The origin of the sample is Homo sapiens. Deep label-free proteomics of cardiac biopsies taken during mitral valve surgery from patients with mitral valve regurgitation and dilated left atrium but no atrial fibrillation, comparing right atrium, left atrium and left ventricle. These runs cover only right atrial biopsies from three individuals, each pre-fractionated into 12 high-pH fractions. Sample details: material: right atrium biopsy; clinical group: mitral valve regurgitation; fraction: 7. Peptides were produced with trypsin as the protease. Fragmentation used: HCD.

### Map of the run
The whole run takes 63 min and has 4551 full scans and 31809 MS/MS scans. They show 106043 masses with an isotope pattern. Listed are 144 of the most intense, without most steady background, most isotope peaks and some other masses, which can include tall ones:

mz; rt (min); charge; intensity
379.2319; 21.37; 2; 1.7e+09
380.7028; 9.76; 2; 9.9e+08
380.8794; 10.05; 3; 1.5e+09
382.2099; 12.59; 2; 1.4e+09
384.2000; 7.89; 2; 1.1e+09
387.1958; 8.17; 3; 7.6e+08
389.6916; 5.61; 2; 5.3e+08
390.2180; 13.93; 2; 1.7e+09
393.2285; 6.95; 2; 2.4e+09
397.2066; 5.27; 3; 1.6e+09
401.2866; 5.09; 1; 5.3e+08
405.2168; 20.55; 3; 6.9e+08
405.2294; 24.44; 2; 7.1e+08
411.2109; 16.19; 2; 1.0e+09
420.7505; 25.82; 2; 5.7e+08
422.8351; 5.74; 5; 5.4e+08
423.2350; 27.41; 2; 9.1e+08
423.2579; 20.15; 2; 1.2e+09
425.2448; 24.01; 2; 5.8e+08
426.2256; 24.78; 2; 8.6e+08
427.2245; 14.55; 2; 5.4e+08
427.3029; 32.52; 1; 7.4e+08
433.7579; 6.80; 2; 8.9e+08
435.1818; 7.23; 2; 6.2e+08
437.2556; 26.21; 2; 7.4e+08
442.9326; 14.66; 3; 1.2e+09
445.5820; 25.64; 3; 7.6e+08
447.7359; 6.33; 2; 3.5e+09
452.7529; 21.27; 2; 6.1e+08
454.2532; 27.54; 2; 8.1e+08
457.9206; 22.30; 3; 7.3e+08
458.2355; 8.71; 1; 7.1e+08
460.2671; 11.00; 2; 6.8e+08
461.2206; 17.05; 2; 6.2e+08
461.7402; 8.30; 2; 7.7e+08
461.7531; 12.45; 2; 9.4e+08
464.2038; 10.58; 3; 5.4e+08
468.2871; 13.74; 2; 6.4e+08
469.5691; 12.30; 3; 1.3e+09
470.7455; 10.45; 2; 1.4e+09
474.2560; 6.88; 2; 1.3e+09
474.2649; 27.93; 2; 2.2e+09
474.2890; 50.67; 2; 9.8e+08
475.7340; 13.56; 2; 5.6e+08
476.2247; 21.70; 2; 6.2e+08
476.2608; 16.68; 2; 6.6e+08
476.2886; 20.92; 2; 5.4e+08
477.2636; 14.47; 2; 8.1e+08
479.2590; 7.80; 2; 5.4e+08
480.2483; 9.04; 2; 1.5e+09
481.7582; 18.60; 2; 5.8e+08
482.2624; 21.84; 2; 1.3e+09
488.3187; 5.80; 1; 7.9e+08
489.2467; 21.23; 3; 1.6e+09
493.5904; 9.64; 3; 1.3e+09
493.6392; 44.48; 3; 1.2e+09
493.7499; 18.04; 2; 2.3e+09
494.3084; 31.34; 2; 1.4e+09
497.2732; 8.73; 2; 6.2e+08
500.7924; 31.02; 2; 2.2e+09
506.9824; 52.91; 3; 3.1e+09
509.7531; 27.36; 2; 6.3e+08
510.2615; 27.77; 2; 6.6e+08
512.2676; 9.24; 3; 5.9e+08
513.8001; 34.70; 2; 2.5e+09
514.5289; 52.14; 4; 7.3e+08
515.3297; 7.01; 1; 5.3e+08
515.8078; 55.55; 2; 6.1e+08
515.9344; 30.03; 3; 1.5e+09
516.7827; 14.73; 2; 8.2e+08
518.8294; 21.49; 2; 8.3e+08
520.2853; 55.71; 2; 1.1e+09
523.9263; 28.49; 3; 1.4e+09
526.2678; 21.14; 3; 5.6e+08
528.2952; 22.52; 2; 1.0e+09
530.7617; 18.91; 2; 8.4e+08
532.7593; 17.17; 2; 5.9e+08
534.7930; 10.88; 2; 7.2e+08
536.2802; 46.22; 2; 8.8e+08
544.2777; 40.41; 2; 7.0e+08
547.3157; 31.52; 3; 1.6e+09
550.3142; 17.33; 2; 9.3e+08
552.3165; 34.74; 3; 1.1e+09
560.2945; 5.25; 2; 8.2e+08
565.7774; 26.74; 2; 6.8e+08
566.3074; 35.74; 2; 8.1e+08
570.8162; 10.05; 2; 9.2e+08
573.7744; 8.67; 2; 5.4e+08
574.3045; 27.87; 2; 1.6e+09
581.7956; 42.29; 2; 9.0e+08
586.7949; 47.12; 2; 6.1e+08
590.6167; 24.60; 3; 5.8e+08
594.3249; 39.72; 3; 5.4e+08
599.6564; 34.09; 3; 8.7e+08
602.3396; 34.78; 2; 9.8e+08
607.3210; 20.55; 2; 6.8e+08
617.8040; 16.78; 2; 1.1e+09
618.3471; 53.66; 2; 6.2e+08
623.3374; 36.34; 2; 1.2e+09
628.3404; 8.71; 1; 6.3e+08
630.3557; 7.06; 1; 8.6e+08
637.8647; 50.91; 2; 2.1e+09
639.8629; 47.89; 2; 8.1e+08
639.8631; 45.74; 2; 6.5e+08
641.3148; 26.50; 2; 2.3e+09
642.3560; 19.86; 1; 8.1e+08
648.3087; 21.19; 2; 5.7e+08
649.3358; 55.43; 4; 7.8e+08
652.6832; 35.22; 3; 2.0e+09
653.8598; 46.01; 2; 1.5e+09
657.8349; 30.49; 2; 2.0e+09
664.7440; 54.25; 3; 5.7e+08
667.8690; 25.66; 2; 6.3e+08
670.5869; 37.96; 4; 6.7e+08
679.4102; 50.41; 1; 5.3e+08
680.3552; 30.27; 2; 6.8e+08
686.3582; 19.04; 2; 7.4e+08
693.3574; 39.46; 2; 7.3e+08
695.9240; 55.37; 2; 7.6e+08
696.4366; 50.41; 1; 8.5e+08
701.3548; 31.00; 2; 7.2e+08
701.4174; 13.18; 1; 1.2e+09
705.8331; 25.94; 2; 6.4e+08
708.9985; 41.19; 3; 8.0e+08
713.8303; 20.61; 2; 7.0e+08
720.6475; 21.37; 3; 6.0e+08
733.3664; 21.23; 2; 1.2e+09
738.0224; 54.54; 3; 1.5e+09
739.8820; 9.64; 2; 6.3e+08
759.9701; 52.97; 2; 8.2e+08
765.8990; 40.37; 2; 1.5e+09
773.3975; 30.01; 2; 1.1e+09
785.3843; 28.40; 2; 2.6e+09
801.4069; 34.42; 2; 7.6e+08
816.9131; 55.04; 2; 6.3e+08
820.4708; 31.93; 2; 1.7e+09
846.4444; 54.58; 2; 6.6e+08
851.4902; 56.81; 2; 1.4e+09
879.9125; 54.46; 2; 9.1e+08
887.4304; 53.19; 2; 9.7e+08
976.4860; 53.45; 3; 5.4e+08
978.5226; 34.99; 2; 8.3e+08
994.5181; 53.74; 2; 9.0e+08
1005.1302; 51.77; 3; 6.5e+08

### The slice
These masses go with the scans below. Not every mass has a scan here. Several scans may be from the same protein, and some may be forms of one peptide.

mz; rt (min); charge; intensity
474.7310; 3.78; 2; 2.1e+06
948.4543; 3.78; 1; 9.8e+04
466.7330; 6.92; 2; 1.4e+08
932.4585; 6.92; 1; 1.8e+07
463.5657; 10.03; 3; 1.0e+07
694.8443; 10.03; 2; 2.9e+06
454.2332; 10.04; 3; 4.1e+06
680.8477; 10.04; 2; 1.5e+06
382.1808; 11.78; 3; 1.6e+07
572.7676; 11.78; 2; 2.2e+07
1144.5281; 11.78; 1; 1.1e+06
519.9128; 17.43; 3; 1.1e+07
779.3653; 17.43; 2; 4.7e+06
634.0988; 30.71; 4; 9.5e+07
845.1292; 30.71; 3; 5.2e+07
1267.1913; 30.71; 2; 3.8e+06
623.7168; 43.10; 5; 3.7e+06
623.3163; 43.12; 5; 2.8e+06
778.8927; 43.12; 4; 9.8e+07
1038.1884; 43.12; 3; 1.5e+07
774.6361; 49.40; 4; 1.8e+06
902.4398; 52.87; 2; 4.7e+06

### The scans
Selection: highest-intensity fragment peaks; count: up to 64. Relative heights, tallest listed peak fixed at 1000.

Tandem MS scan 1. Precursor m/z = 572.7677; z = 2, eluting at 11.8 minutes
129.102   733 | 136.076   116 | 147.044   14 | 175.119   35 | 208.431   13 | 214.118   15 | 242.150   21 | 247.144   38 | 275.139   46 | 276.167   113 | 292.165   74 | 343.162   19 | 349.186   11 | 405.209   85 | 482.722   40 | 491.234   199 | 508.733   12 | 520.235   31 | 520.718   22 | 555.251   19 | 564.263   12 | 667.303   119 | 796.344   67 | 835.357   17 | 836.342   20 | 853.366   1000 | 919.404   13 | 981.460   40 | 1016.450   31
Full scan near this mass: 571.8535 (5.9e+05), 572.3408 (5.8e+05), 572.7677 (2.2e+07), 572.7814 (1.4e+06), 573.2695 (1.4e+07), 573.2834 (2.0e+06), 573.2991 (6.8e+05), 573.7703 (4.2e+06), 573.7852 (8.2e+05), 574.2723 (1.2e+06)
Proposed peptide: YKGEFDETR (confidence 0.99)
Source protein: Myomesin-1 (MYOM1, P52179)
Assigned peaks: y1 = 175.119 | y2 = 276.167 | y3 = 405.209 | y4 = 520.235 | y5 = 667.303 | y6 = 796.344 | y7 = 853.366 | y8 = 981.460 | y8++ = 491.234 | b2 = 292.165 | b3 = 349.186 | y7-H2O = 835.357 | y7-NH3 = 836.342 | y8-NH3++ = 482.722 | b2-NH3 = 275.139 | imm Y = 136.076

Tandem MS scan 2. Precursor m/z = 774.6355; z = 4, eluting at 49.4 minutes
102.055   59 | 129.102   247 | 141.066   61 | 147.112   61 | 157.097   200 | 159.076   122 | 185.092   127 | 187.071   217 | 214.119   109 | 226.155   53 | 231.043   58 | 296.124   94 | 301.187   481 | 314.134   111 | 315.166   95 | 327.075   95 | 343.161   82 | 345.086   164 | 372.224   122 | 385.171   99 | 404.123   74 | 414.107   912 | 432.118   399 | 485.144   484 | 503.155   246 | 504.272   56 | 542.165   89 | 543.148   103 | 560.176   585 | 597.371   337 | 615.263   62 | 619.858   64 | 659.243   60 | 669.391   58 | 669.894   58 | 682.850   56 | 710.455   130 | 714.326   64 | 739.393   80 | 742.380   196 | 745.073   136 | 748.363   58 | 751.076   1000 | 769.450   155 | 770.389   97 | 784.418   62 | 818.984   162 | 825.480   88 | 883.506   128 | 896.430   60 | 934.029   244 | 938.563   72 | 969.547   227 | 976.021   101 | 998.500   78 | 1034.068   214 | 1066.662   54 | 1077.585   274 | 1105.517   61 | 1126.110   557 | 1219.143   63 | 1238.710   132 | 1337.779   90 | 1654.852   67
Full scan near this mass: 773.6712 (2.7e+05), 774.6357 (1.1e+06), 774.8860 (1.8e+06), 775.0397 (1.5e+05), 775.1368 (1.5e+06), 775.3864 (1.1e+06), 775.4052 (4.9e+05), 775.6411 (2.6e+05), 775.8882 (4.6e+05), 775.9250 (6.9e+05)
Proposed peptide: C[Pyro-carbamidomethyl]SNSAGVGEPSEATEVTVVGDKLDIPKAPGK (confidence 0.75)
Source protein: Myomesin-1 (MYOM1, P52179), if the peptide is right
Assigned peaks: y1 = 147.112 | y3 = 301.187 | y4 = 372.224 | y6 = 597.371 | y7 = 710.455 | y8 = 825.480 | y9 = 938.563 | y10 = 1066.662 | y12 = 1238.710 | y12++ = 619.858 | y13 = 1337.779 | y13++ = 669.391 | y15++ = 769.450 | y16++ = 818.984 | y17++ = 883.506 | y18++ = 934.029 | y19++ = 969.547 | y20++ = 1034.068 | y21++ = 1077.585 | y22++ = 1126.110 | y22+++ = 751.076 | y24++ = 1219.143 | b2 = 231.043 | b3 = 345.086 | b4 = 432.118 | b5 = 503.155 | b6 = 560.176 | b7 = 659.243 | y1-H2O = 129.102 | b3-H2O = 327.075 | b4-H2O = 414.107 | b5-H2O = 485.144 | b6-H2O = 542.165 | b6-NH3 = 543.148 | a4 = 404.123 | internal SA-H2O = 141.066 | internal GV = 157.097 | internal SA = 159.076 | internal PS = 185.092 | internal GE = 187.071 | internal GVG = 214.119 | internal PK = 226.155 | internal EPS-H2O = 296.124 | internal EPS = 314.134 | internal SAGV = 315.166 | internal GVGE = 343.161 | internal PSEA = 385.171 | internal PSEATE = 615.263 | imm E = 102.055 | y13++ isotope = 669.894

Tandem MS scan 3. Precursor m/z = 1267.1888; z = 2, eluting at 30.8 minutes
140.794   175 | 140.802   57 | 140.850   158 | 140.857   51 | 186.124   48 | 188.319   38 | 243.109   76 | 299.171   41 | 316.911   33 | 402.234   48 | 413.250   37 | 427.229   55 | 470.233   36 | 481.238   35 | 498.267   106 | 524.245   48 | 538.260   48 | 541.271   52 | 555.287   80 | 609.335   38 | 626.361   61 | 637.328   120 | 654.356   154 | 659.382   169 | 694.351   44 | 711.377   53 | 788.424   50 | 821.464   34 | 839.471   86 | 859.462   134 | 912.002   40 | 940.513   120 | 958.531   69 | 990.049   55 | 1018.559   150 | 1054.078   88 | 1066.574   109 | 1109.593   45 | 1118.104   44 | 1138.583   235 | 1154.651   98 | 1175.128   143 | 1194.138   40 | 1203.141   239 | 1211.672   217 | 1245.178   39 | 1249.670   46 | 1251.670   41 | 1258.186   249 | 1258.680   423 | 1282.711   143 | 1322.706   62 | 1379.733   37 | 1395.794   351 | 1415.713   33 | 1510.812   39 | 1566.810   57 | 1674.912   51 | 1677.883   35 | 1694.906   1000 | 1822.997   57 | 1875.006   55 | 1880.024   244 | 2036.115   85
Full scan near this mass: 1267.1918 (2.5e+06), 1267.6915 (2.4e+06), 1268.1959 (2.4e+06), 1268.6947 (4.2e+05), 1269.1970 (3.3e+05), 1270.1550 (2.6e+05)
Proposed peptide: AINQAGVGKPSDLAGPVVAETRPGTK (confidence 0.99)
Source protein: Myomesin-1 (MYOM1, P52179)
Assigned peaks: y4 = 402.234 | y6 = 659.382 | y7 = 788.424 | y8 = 859.462 | y9 = 958.531 | y11 = 1154.651 | y12 = 1211.672 | y13 = 1282.711 | y14 = 1395.794 | y15 = 1510.812 | y17 = 1694.906 | y18 = 1822.997 | y18++ = 912.002 | y19 = 1880.024 | y19++ = 940.513 | y20++ = 990.049 | y21 = 2036.115 | y21++ = 1018.559 | y22++ = 1054.078 | y23++ = 1118.104 | y24++ = 1175.128 | b3 = 299.171 | b4 = 427.229 | b5 = 498.267 | b6 = 555.287 | b7 = 654.356 | b8 = 711.377 | b9 = 839.471 | b12 = 1138.583 | b13 = 1251.670 | b14 = 1322.706 | b15 = 1379.733 | b18 = 1674.912 | b20 = 1875.006 | b22++ = 1066.574 | b25++ = 1194.138 | y17-NH3 = 1677.883 | y23-NH3++ = 1109.593 | b5-NH3 = 481.238 | b6-NH3 = 538.260 | b7-NH3 = 637.328 | b8-NH3 = 694.351 | b9-H2O = 821.464 | a7 = 626.361 | prec-H2O++ = 1258.186 | prec-NH3++ = 1258.680 | internal GK = 186.124 | internal NQ = 243.109

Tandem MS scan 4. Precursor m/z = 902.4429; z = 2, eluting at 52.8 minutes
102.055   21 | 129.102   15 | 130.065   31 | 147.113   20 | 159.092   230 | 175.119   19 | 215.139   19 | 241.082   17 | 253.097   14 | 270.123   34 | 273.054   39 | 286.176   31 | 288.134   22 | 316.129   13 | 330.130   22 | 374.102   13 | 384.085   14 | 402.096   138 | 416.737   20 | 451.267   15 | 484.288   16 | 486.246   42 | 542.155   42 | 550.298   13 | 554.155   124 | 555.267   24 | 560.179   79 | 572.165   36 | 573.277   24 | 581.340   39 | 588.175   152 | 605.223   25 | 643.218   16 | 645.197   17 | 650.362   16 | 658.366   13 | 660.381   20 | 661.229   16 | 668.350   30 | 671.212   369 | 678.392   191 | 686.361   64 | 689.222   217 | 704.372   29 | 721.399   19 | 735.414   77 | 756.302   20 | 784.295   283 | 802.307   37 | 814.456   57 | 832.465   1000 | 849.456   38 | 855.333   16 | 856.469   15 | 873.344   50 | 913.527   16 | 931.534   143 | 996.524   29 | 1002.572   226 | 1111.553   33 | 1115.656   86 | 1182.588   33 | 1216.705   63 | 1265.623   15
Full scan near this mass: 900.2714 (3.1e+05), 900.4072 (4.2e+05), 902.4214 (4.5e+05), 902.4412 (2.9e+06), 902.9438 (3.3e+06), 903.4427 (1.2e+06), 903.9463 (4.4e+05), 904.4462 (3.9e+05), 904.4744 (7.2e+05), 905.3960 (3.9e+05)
Proposed peptide: C[Pyro-carbamidomethyl]EEWTIAVPGPPHSLK (confidence 0.75)
Source protein: Myomesin-1 (MYOM1, P52179), if the peptide is right
Assigned peaks: y1 = 147.113 | y4 = 484.288 | y5 = 581.340 | y6 = 678.392 | y7 = 735.414 | y8 = 832.465 | y8++ = 416.737 | y9 = 931.534 | y10 = 1002.572 | y11 = 1115.656 | y12 = 1216.705 | b2 = 273.054 | b3 = 402.096 | b4 = 588.175 | b5 = 689.222 | b6 = 802.307 | b7 = 873.344 | y1-H2O = 129.102 | y6-H2O = 660.381 | y8-H2O = 814.456 | y9-H2O = 913.527 | b3-H2O = 384.085 | b5-H2O = 671.212 | b6-H2O = 784.295 | b7-H2O = 855.333 | a3 = 374.102 | a4 = 560.179 | a5 = 661.229 | internal TI = 215.139 | internal WT-H2O = 270.123 | internal TIA = 286.176 | internal WT = 288.134 | internal EW = 316.129 | internal PGPPH = 486.246 | internal PGPPHS = 573.277 | imm E = 102.055 | imm W = 159.092

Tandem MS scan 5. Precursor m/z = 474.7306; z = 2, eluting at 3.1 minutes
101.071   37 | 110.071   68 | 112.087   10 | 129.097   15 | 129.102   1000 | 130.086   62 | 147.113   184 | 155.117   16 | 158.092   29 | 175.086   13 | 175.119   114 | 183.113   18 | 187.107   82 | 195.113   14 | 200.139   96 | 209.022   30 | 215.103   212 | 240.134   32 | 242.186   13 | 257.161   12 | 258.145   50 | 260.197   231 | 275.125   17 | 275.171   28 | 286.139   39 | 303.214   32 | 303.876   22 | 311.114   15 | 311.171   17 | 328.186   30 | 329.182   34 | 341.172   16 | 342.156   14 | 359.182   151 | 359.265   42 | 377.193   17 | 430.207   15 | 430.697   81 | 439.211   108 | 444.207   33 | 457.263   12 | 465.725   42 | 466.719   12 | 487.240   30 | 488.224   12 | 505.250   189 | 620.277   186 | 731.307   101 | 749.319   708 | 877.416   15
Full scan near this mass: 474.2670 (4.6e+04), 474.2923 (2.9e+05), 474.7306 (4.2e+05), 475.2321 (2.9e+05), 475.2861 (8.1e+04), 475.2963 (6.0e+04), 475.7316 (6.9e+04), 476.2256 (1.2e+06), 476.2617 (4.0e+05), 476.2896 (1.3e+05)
Proposed peptide: AKEDQW[Oxidation]R (confidence 0.90)
Source protein: Myomesin-1 (MYOM1, P52179)
Assigned peaks: y1 = 175.119 | y2 = 377.193 | y3 = 505.250 | y4 = 620.277 | y5 = 749.319 | y6 = 877.416 | y6++ = 439.211 | b2 = 200.139 | b3 = 329.182 | b4 = 444.207 | y1-NH3 = 158.092 | y2-H2O = 359.182 | y3-H2O = 487.240 | y3-NH3 = 488.224 | y5-H2O = 731.307 | y6-H2O++ = 430.207 | y6-NH3++ = 430.697 | b2-NH3 = 183.113 | b3-H2O = 311.171 | prec-H2O++ = 465.725 | internal KE-H2O = 240.134 | internal KE = 258.145 | imm Q = 101.071 | imm R-NH3 = 112.087

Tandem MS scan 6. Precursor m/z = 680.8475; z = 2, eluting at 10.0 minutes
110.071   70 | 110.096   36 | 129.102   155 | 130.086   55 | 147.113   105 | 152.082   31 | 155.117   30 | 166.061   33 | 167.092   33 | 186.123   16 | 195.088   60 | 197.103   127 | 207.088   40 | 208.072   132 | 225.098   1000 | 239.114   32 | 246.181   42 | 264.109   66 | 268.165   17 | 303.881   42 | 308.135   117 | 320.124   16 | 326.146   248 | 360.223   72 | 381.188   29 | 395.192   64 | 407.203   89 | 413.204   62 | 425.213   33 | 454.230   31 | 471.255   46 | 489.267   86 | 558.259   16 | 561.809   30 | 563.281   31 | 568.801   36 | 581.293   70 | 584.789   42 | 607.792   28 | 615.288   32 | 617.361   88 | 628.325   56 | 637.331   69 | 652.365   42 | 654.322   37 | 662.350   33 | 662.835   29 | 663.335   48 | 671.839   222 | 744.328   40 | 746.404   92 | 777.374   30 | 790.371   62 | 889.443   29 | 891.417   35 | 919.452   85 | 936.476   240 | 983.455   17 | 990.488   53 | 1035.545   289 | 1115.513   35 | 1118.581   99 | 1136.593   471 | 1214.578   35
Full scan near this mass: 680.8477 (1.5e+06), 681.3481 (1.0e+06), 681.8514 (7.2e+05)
Proposed peptide: SHTVW[Trp->Kynurenin]EKENVK (confidence 0.90)
Source protein: Myomesin-1 (MYOM1, P52179)
Assigned peaks: y1 = 147.113 | y2 = 246.181 | y3 = 360.223 | y4 = 489.267 | y5 = 617.361 | y6 = 746.404 | y7 = 936.476 | y8 = 1035.545 | y9 = 1136.593 | y9++ = 568.801 | y10++ = 637.331 | b2 = 225.098 | b3 = 326.146 | b4 = 425.213 | b5 = 615.288 | b6 = 744.328 | b9 = 1115.513 | b9++ = 558.259 | b10 = 1214.578 | b10++ = 607.792 | y1-H2O = 129.102 | y1-NH3 = 130.086 | y4-H2O = 471.255 | y7-NH3 = 919.452 | y9-H2O = 1118.581 | y10-H2O++ = 628.325 | b2-H2O = 207.088 | b3-H2O = 308.135 | b4-H2O = 407.203 | b8-H2O = 983.455 | a2 = 197.103 | prec-H2O++ = 671.839 | internal HT = 239.114 | internal W[Trp->Kynurenin]E = 320.124 | imm H = 110.071

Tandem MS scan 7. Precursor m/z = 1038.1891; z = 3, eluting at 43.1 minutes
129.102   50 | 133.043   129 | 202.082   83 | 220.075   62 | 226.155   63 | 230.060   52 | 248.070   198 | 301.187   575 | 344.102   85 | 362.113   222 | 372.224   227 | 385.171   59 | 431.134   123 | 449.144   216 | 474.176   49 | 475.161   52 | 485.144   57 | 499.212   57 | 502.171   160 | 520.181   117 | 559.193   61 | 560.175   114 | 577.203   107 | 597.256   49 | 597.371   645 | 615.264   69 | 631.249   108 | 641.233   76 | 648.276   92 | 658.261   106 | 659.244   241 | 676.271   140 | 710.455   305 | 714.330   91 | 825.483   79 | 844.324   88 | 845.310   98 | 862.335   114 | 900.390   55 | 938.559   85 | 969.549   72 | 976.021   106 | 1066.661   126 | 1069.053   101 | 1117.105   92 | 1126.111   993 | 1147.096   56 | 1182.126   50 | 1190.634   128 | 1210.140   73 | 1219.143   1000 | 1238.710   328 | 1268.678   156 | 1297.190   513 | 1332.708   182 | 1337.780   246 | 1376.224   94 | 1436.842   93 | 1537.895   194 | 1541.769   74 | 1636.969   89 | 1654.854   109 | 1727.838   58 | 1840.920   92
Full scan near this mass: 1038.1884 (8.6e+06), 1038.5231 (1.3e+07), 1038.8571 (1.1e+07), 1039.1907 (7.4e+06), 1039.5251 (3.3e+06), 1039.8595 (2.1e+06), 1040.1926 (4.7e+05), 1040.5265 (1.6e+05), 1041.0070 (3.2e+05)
Proposed peptide: C[Carbamidomethyl]SNSAGVGEPSEATEVTVVGDKLDIPKAPGK (confidence 0.99)
Source protein: Myomesin-1 (MYOM1, P52179)
Assigned peaks: y3 = 301.187 | y4 = 372.224 | y6 = 597.371 | y7 = 710.455 | y8 = 825.483 | y9 = 938.559 | y10 = 1066.661 | y12 = 1238.710 | y13 = 1337.780 | y14 = 1436.842 | y15 = 1537.895 | y16 = 1636.969 | y19++ = 969.549 | y22++ = 1126.111 | y23++ = 1190.634 | y24++ = 1219.143 | y25++ = 1268.678 | y26++ = 1297.190 | y27++ = 1332.708 | y28++ = 1376.224 | b2 = 248.070 | b3 = 362.113 | b4 = 449.144 | b5 = 520.181 | b6 = 577.203 | b7 = 676.271 | b9 = 862.335 | y1-H2O = 129.102 | y22-H2O++ = 1117.105 | y23-NH3++ = 1182.126 | y24-H2O++ = 1210.140 | b2-H2O = 230.060 | b3-H2O = 344.102 | b4-H2O = 431.134 | b5-H2O = 502.171 | b6-H2O = 559.193 | b6-NH3 = 560.175 | b7-H2O = 658.261 | b7-NH3 = 659.244 | b9-H2O = 844.324 | b9-NH3 = 845.310 | a1 = 133.043 | a2 = 220.075 | a7 = 648.276 | internal SN = 202.082 | internal PK = 226.155 | internal PSEA = 385.171 | internal PSEATE = 615.264

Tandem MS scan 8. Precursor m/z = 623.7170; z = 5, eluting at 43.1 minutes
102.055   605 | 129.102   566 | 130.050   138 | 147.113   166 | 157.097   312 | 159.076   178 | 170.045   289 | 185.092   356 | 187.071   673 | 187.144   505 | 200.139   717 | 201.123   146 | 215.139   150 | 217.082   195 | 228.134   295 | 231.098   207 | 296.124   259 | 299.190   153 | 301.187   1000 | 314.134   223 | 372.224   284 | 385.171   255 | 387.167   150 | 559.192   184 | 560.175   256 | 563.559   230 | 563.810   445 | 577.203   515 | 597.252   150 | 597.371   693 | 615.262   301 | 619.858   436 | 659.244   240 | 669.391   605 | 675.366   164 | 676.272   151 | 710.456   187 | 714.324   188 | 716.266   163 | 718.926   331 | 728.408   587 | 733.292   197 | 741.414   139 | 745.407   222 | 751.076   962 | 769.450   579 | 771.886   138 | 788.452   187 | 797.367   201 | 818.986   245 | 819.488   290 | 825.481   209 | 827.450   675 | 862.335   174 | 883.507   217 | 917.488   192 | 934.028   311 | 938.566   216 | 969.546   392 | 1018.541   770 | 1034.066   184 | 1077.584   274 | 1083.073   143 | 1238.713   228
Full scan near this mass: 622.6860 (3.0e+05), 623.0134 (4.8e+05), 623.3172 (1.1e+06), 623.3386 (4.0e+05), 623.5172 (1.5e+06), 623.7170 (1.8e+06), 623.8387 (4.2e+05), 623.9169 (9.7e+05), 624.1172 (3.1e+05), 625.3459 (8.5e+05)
Proposed peptide: C[Carbamidomethyl]SNSAGVGEPSEATEVTVVGDKLDIPKAPGK with an M+2 precursor (confidence 0.99)
Source protein: Myomesin-1 (MYOM1, P52179)
Assigned peaks: y1 = 147.113 | y3 = 301.187 | y4 = 372.224 | y6 = 597.371 | y6++ = 299.190 | y7 = 710.456 | y8 = 825.481 | y9 = 938.566 | y12 = 1238.713 | y12++ = 619.858 | y13++ = 669.391 | y14++ = 718.926 | y15++ = 769.450 | y16++ = 818.986 | y17++ = 883.507 | y18++ = 934.028 | y19++ = 969.546 | y20++ = 1034.066 | y21++ = 1077.584 | y22+++ = 751.076 | b6 = 577.203 | b7 = 676.272 | b8 = 733.292 | b9 = 862.335 | y1-H2O = 129.102 | b6-H2O = 559.192 | b6-NH3 = 560.175 | b7-NH3 = 659.244 | b8-NH3 = 716.266 | internal GV = 157.097 | internal SA = 159.076 | internal PS = 185.092 | internal GE = 187.071 | internal KA = 200.139 | internal VT = 201.123 | internal SE = 217.082 | internal AGV = 228.134 | internal TE = 231.098 | internal EPS-H2O = 296.124 | internal EPS = 314.134 | internal PSEA = 385.171 | internal PSEATE = 615.262 | imm E = 102.055 | y16++ isotope = 819.488

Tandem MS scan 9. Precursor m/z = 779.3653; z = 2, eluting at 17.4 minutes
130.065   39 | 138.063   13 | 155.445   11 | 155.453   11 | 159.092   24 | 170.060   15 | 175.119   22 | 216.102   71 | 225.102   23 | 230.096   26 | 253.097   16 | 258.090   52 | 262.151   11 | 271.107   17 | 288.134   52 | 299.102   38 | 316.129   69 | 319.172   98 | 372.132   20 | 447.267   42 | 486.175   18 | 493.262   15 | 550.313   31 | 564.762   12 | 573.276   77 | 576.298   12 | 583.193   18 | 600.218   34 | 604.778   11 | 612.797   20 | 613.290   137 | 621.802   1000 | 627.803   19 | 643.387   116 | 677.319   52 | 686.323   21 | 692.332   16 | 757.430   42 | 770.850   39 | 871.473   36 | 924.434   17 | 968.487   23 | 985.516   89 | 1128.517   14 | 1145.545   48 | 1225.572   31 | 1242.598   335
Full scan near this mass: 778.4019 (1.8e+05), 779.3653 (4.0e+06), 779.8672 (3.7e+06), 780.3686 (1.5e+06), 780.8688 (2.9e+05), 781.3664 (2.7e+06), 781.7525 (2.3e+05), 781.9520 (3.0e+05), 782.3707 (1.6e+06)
Proposed peptide: WEPC[Carbamidomethyl]NNNPVKGSR (confidence 0.99)
Source protein: Myomesin-1 (MYOM1, P52179)
Assigned peaks: y1 = 175.119 | y2 = 262.151 | y3 = 319.172 | y4 = 447.267 | y6 = 643.387 | y7 = 757.430 | y8 = 871.473 | y9 = 985.516 | y9++ = 493.262 | y10 = 1145.545 | y10++ = 573.276 | y11 = 1242.598 | y11++ = 621.802 | y12++ = 686.323 | b2 = 316.129 | y9-NH3 = 968.487 | y10-NH3 = 1128.517 | y10-NH3++ = 564.762 | y11-NH3 = 1225.572 | y11-H2O++ = 612.797 | y11-NH3++ = 613.290 | y12-H2O++ = 677.319 | a2 = 288.134 | prec-NH3++ = 770.850 | internal PC[Carbamidomethyl]-CO = 230.096 | internal PC[Carbamidomethyl] = 258.090 | internal PC[Carbamidomethyl]N = 372.132 | internal PC[Carbamidomethyl]NN = 486.175 | internal PC[Carbamidomethyl]NNN = 600.218 | imm W = 159.092

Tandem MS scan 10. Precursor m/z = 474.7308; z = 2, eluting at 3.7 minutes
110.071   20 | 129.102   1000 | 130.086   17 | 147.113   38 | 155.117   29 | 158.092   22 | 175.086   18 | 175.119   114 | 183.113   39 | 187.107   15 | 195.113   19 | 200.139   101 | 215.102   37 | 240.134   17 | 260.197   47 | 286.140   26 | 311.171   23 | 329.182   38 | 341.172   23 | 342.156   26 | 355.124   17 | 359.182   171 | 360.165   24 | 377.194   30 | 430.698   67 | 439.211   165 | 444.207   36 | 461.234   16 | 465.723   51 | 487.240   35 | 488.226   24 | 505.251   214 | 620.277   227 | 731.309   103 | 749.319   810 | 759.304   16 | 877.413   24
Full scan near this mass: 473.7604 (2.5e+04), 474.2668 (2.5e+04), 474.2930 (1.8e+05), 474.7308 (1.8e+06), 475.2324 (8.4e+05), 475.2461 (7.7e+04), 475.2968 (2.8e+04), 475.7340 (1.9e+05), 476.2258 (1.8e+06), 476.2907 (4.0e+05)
Same precursor as scan 5. Recurring here: scan 5's b4, y1, y2, y3, y4, y5, y6 and y6++.
Proposed peptide: AKEDQW[Oxidation]R (confidence 0.90)
Source protein: Myomesin-1 (MYOM1, P52179)
Assigned peaks: y1 = 175.119 | y2 = 377.194 | y3 = 505.251 | y4 = 620.277 | y5 = 749.319 | y6 = 877.413 | y6++ = 439.211 | b2 = 200.139 | b3 = 329.182 | b4 = 444.207 | y1-NH3 = 158.092 | y2-H2O = 359.182 | y2-NH3 = 360.165 | y3-H2O = 487.240 | y3-NH3 = 488.226 | y5-H2O = 731.309 | y6-NH3++ = 430.698 | b2-NH3 = 183.113 | b3-H2O = 311.171 | prec-H2O++ = 465.723

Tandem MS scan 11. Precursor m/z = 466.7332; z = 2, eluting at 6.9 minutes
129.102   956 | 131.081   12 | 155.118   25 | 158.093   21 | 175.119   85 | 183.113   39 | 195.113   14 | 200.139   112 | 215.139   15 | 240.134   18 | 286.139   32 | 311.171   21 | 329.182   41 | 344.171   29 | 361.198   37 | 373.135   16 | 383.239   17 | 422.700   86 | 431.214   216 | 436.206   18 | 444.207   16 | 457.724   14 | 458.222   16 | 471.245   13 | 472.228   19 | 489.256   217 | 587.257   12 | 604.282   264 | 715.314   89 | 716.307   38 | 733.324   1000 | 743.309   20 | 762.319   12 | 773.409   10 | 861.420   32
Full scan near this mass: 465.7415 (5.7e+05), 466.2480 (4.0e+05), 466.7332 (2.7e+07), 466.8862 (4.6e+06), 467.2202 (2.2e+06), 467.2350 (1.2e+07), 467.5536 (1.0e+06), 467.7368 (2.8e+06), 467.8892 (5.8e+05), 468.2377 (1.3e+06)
Relative to scan 5, this peptide measures about 15.99 Da lighter. Shared peaks include scan 5's b2, b3, b4 and y1. Shifted by that mass: scan 5's y2 to 361.198, y3 to 489.256, y4 to 604.282, y5 to 733.324, y6 to 861.420.
Proposed peptide: AKEDQWR (confidence 0.99)
Source protein: Myomesin-1 (MYOM1, P52179)
Assigned peaks: y1 = 175.119 | y2 = 361.198 | y3 = 489.256 | y4 = 604.282 | y5 = 733.324 | y6 = 861.420 | y6++ = 431.214 | b2 = 200.139 | b3 = 329.182 | b4 = 444.207 | y1-NH3 = 158.093 | y2-NH3 = 344.171 | y3-H2O = 471.245 | y3-NH3 = 472.228 | y4-NH3 = 587.257 | y5-H2O = 715.314 | y6-NH3++ = 422.700 | b2-NH3 = 183.113 | b3-H2O = 311.171 | prec-H2O++ = 457.724 | prec-NH3++ = 458.222 | internal EDQ = 373.135

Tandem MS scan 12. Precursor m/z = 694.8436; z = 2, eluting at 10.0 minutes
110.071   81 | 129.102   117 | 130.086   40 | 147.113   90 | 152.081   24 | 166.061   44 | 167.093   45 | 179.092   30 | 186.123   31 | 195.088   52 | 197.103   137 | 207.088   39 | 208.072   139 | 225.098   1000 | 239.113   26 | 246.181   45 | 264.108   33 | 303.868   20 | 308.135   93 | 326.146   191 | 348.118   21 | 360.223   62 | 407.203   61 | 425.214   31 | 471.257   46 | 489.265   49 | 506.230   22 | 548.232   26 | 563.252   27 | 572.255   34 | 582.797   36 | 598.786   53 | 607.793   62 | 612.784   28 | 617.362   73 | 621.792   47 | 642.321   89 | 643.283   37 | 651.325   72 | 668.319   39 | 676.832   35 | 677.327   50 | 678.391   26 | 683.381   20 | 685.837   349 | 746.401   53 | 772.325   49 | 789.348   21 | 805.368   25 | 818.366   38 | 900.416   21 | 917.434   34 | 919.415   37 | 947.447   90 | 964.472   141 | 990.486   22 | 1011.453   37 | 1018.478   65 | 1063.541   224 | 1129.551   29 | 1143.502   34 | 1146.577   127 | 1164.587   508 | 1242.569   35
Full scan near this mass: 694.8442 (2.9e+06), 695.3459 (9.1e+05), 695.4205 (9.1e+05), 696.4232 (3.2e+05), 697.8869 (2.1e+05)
Relative to scan 6, the neutral mass is about 27.99 Da heavier. The peaks in common include scan 6's b3, b4, y1, y2, y3, y4, y5 and y6. Shifted by that mass, divided by the ion's charge: that scan's b5 to 643.283, b6 to 772.325, b9 to 1143.502, b9++ to 572.255, b10 to 1242.569.
Proposed peptide: SHTVW[Dioxidation]EKENVK (confidence 0.90)
Source protein: Myomesin-1 (MYOM1, P52179)
Assigned peaks: y1 = 147.113 | y2 = 246.181 | y3 = 360.223 | y4 = 489.265 | y5 = 617.362 | y6 = 746.401 | y7 = 964.472 | y8 = 1063.541 | y9 = 1164.587 | y9++ = 582.797 | y10++ = 651.325 | b2 = 225.098 | b3 = 326.146 | b4 = 425.214 | b5 = 643.283 | b6 = 772.325 | b7 = 900.416 | b9 = 1143.502 | b9++ = 572.255 | b10 = 1242.569 | b10++ = 621.792 | y1-H2O = 129.102 | y1-NH3 = 130.086 | y4-H2O = 471.257 | y7-NH3 = 947.447 | y9-H2O = 1146.577 | y10-H2O++ = 642.321 | b2-H2O = 207.088 | b3-H2O = 308.135 | b4-H2O = 407.203 | b8-H2O = 1011.453 | b8-H2O++ = 506.230 | b9-H2O++ = 563.252 | b10-H2O++ = 612.784 | a2 = 197.103 | prec-H2O++ = 685.837 | internal HT = 239.113 | internal W[Dioxidation]E = 348.118 | internal TVW[Dioxidation]E = 548.232 | imm H = 110.071

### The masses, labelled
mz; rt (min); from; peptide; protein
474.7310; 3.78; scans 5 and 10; AKEDQW[Oxidation]R; MYOM1
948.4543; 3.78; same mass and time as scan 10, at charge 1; AKEDQW[Oxidation]R; MYOM1
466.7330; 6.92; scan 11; AKEDQWR; MYOM1
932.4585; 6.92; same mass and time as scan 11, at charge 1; AKEDQWR; MYOM1
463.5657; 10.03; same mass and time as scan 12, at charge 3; SHTVW[Dioxidation]EKENVK; MYOM1
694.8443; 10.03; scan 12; SHTVW[Dioxidation]EKENVK; MYOM1
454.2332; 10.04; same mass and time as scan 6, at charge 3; SHTVW[Trp->Kynurenin]EKENVK; MYOM1
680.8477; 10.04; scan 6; SHTVW[Trp->Kynurenin]EKENVK; MYOM1
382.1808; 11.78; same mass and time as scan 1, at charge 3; YKGEFDETR; MYOM1
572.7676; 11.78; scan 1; YKGEFDETR; MYOM1
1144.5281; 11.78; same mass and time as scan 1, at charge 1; YKGEFDETR; MYOM1
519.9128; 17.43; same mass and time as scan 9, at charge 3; WEPC[Carbamidomethyl]NNNPVKGSR; MYOM1
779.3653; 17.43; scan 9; WEPC[Carbamidomethyl]NNNPVKGSR; MYOM1
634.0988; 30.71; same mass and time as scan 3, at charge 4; AINQAGVGKPSDLAGPVVAETRPGTK; MYOM1
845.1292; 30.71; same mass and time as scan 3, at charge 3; AINQAGVGKPSDLAGPVVAETRPGTK; MYOM1
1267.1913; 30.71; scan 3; AINQAGVGKPSDLAGPVVAETRPGTK; MYOM1
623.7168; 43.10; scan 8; C[Carbamidomethyl]SNSAGVGEPSEATEVTVVGDKLDIPKAPGK with an M+2 precursor; MYOM1
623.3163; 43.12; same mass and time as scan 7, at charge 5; C[Carbamidomethyl]SNSAGVGEPSEATEVTVVGDKLDIPKAPGK; MYOM1
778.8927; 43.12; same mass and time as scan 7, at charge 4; C[Carbamidomethyl]SNSAGVGEPSEATEVTVVGDKLDIPKAPGK; MYOM1
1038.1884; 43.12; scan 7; C[Carbamidomethyl]SNSAGVGEPSEATEVTVVGDKLDIPKAPGK; MYOM1
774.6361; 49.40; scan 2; C[Pyro-carbamidomethyl]SNSAGVGEPSEATEVTVVGDKLDIPKAPGK (uncertain); MYOM1, if the peptide is right
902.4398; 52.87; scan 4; C[Pyro-carbamidomethyl]EEWTIAVPGPPHSLK (uncertain); MYOM1, if the peptide is right

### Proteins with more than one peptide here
- Scans 1, 3, 5, 6, 7, 8, 9, 10, 11 and 12: 6 peptides of Myomesin-1 (MYOM1, P52179). These scans cover residues 285-295, 372-380, 714-744, 783-795, 1082-1088 and 1117-1142 of its 1685 residues. Scans 2 and 4 may belong here too.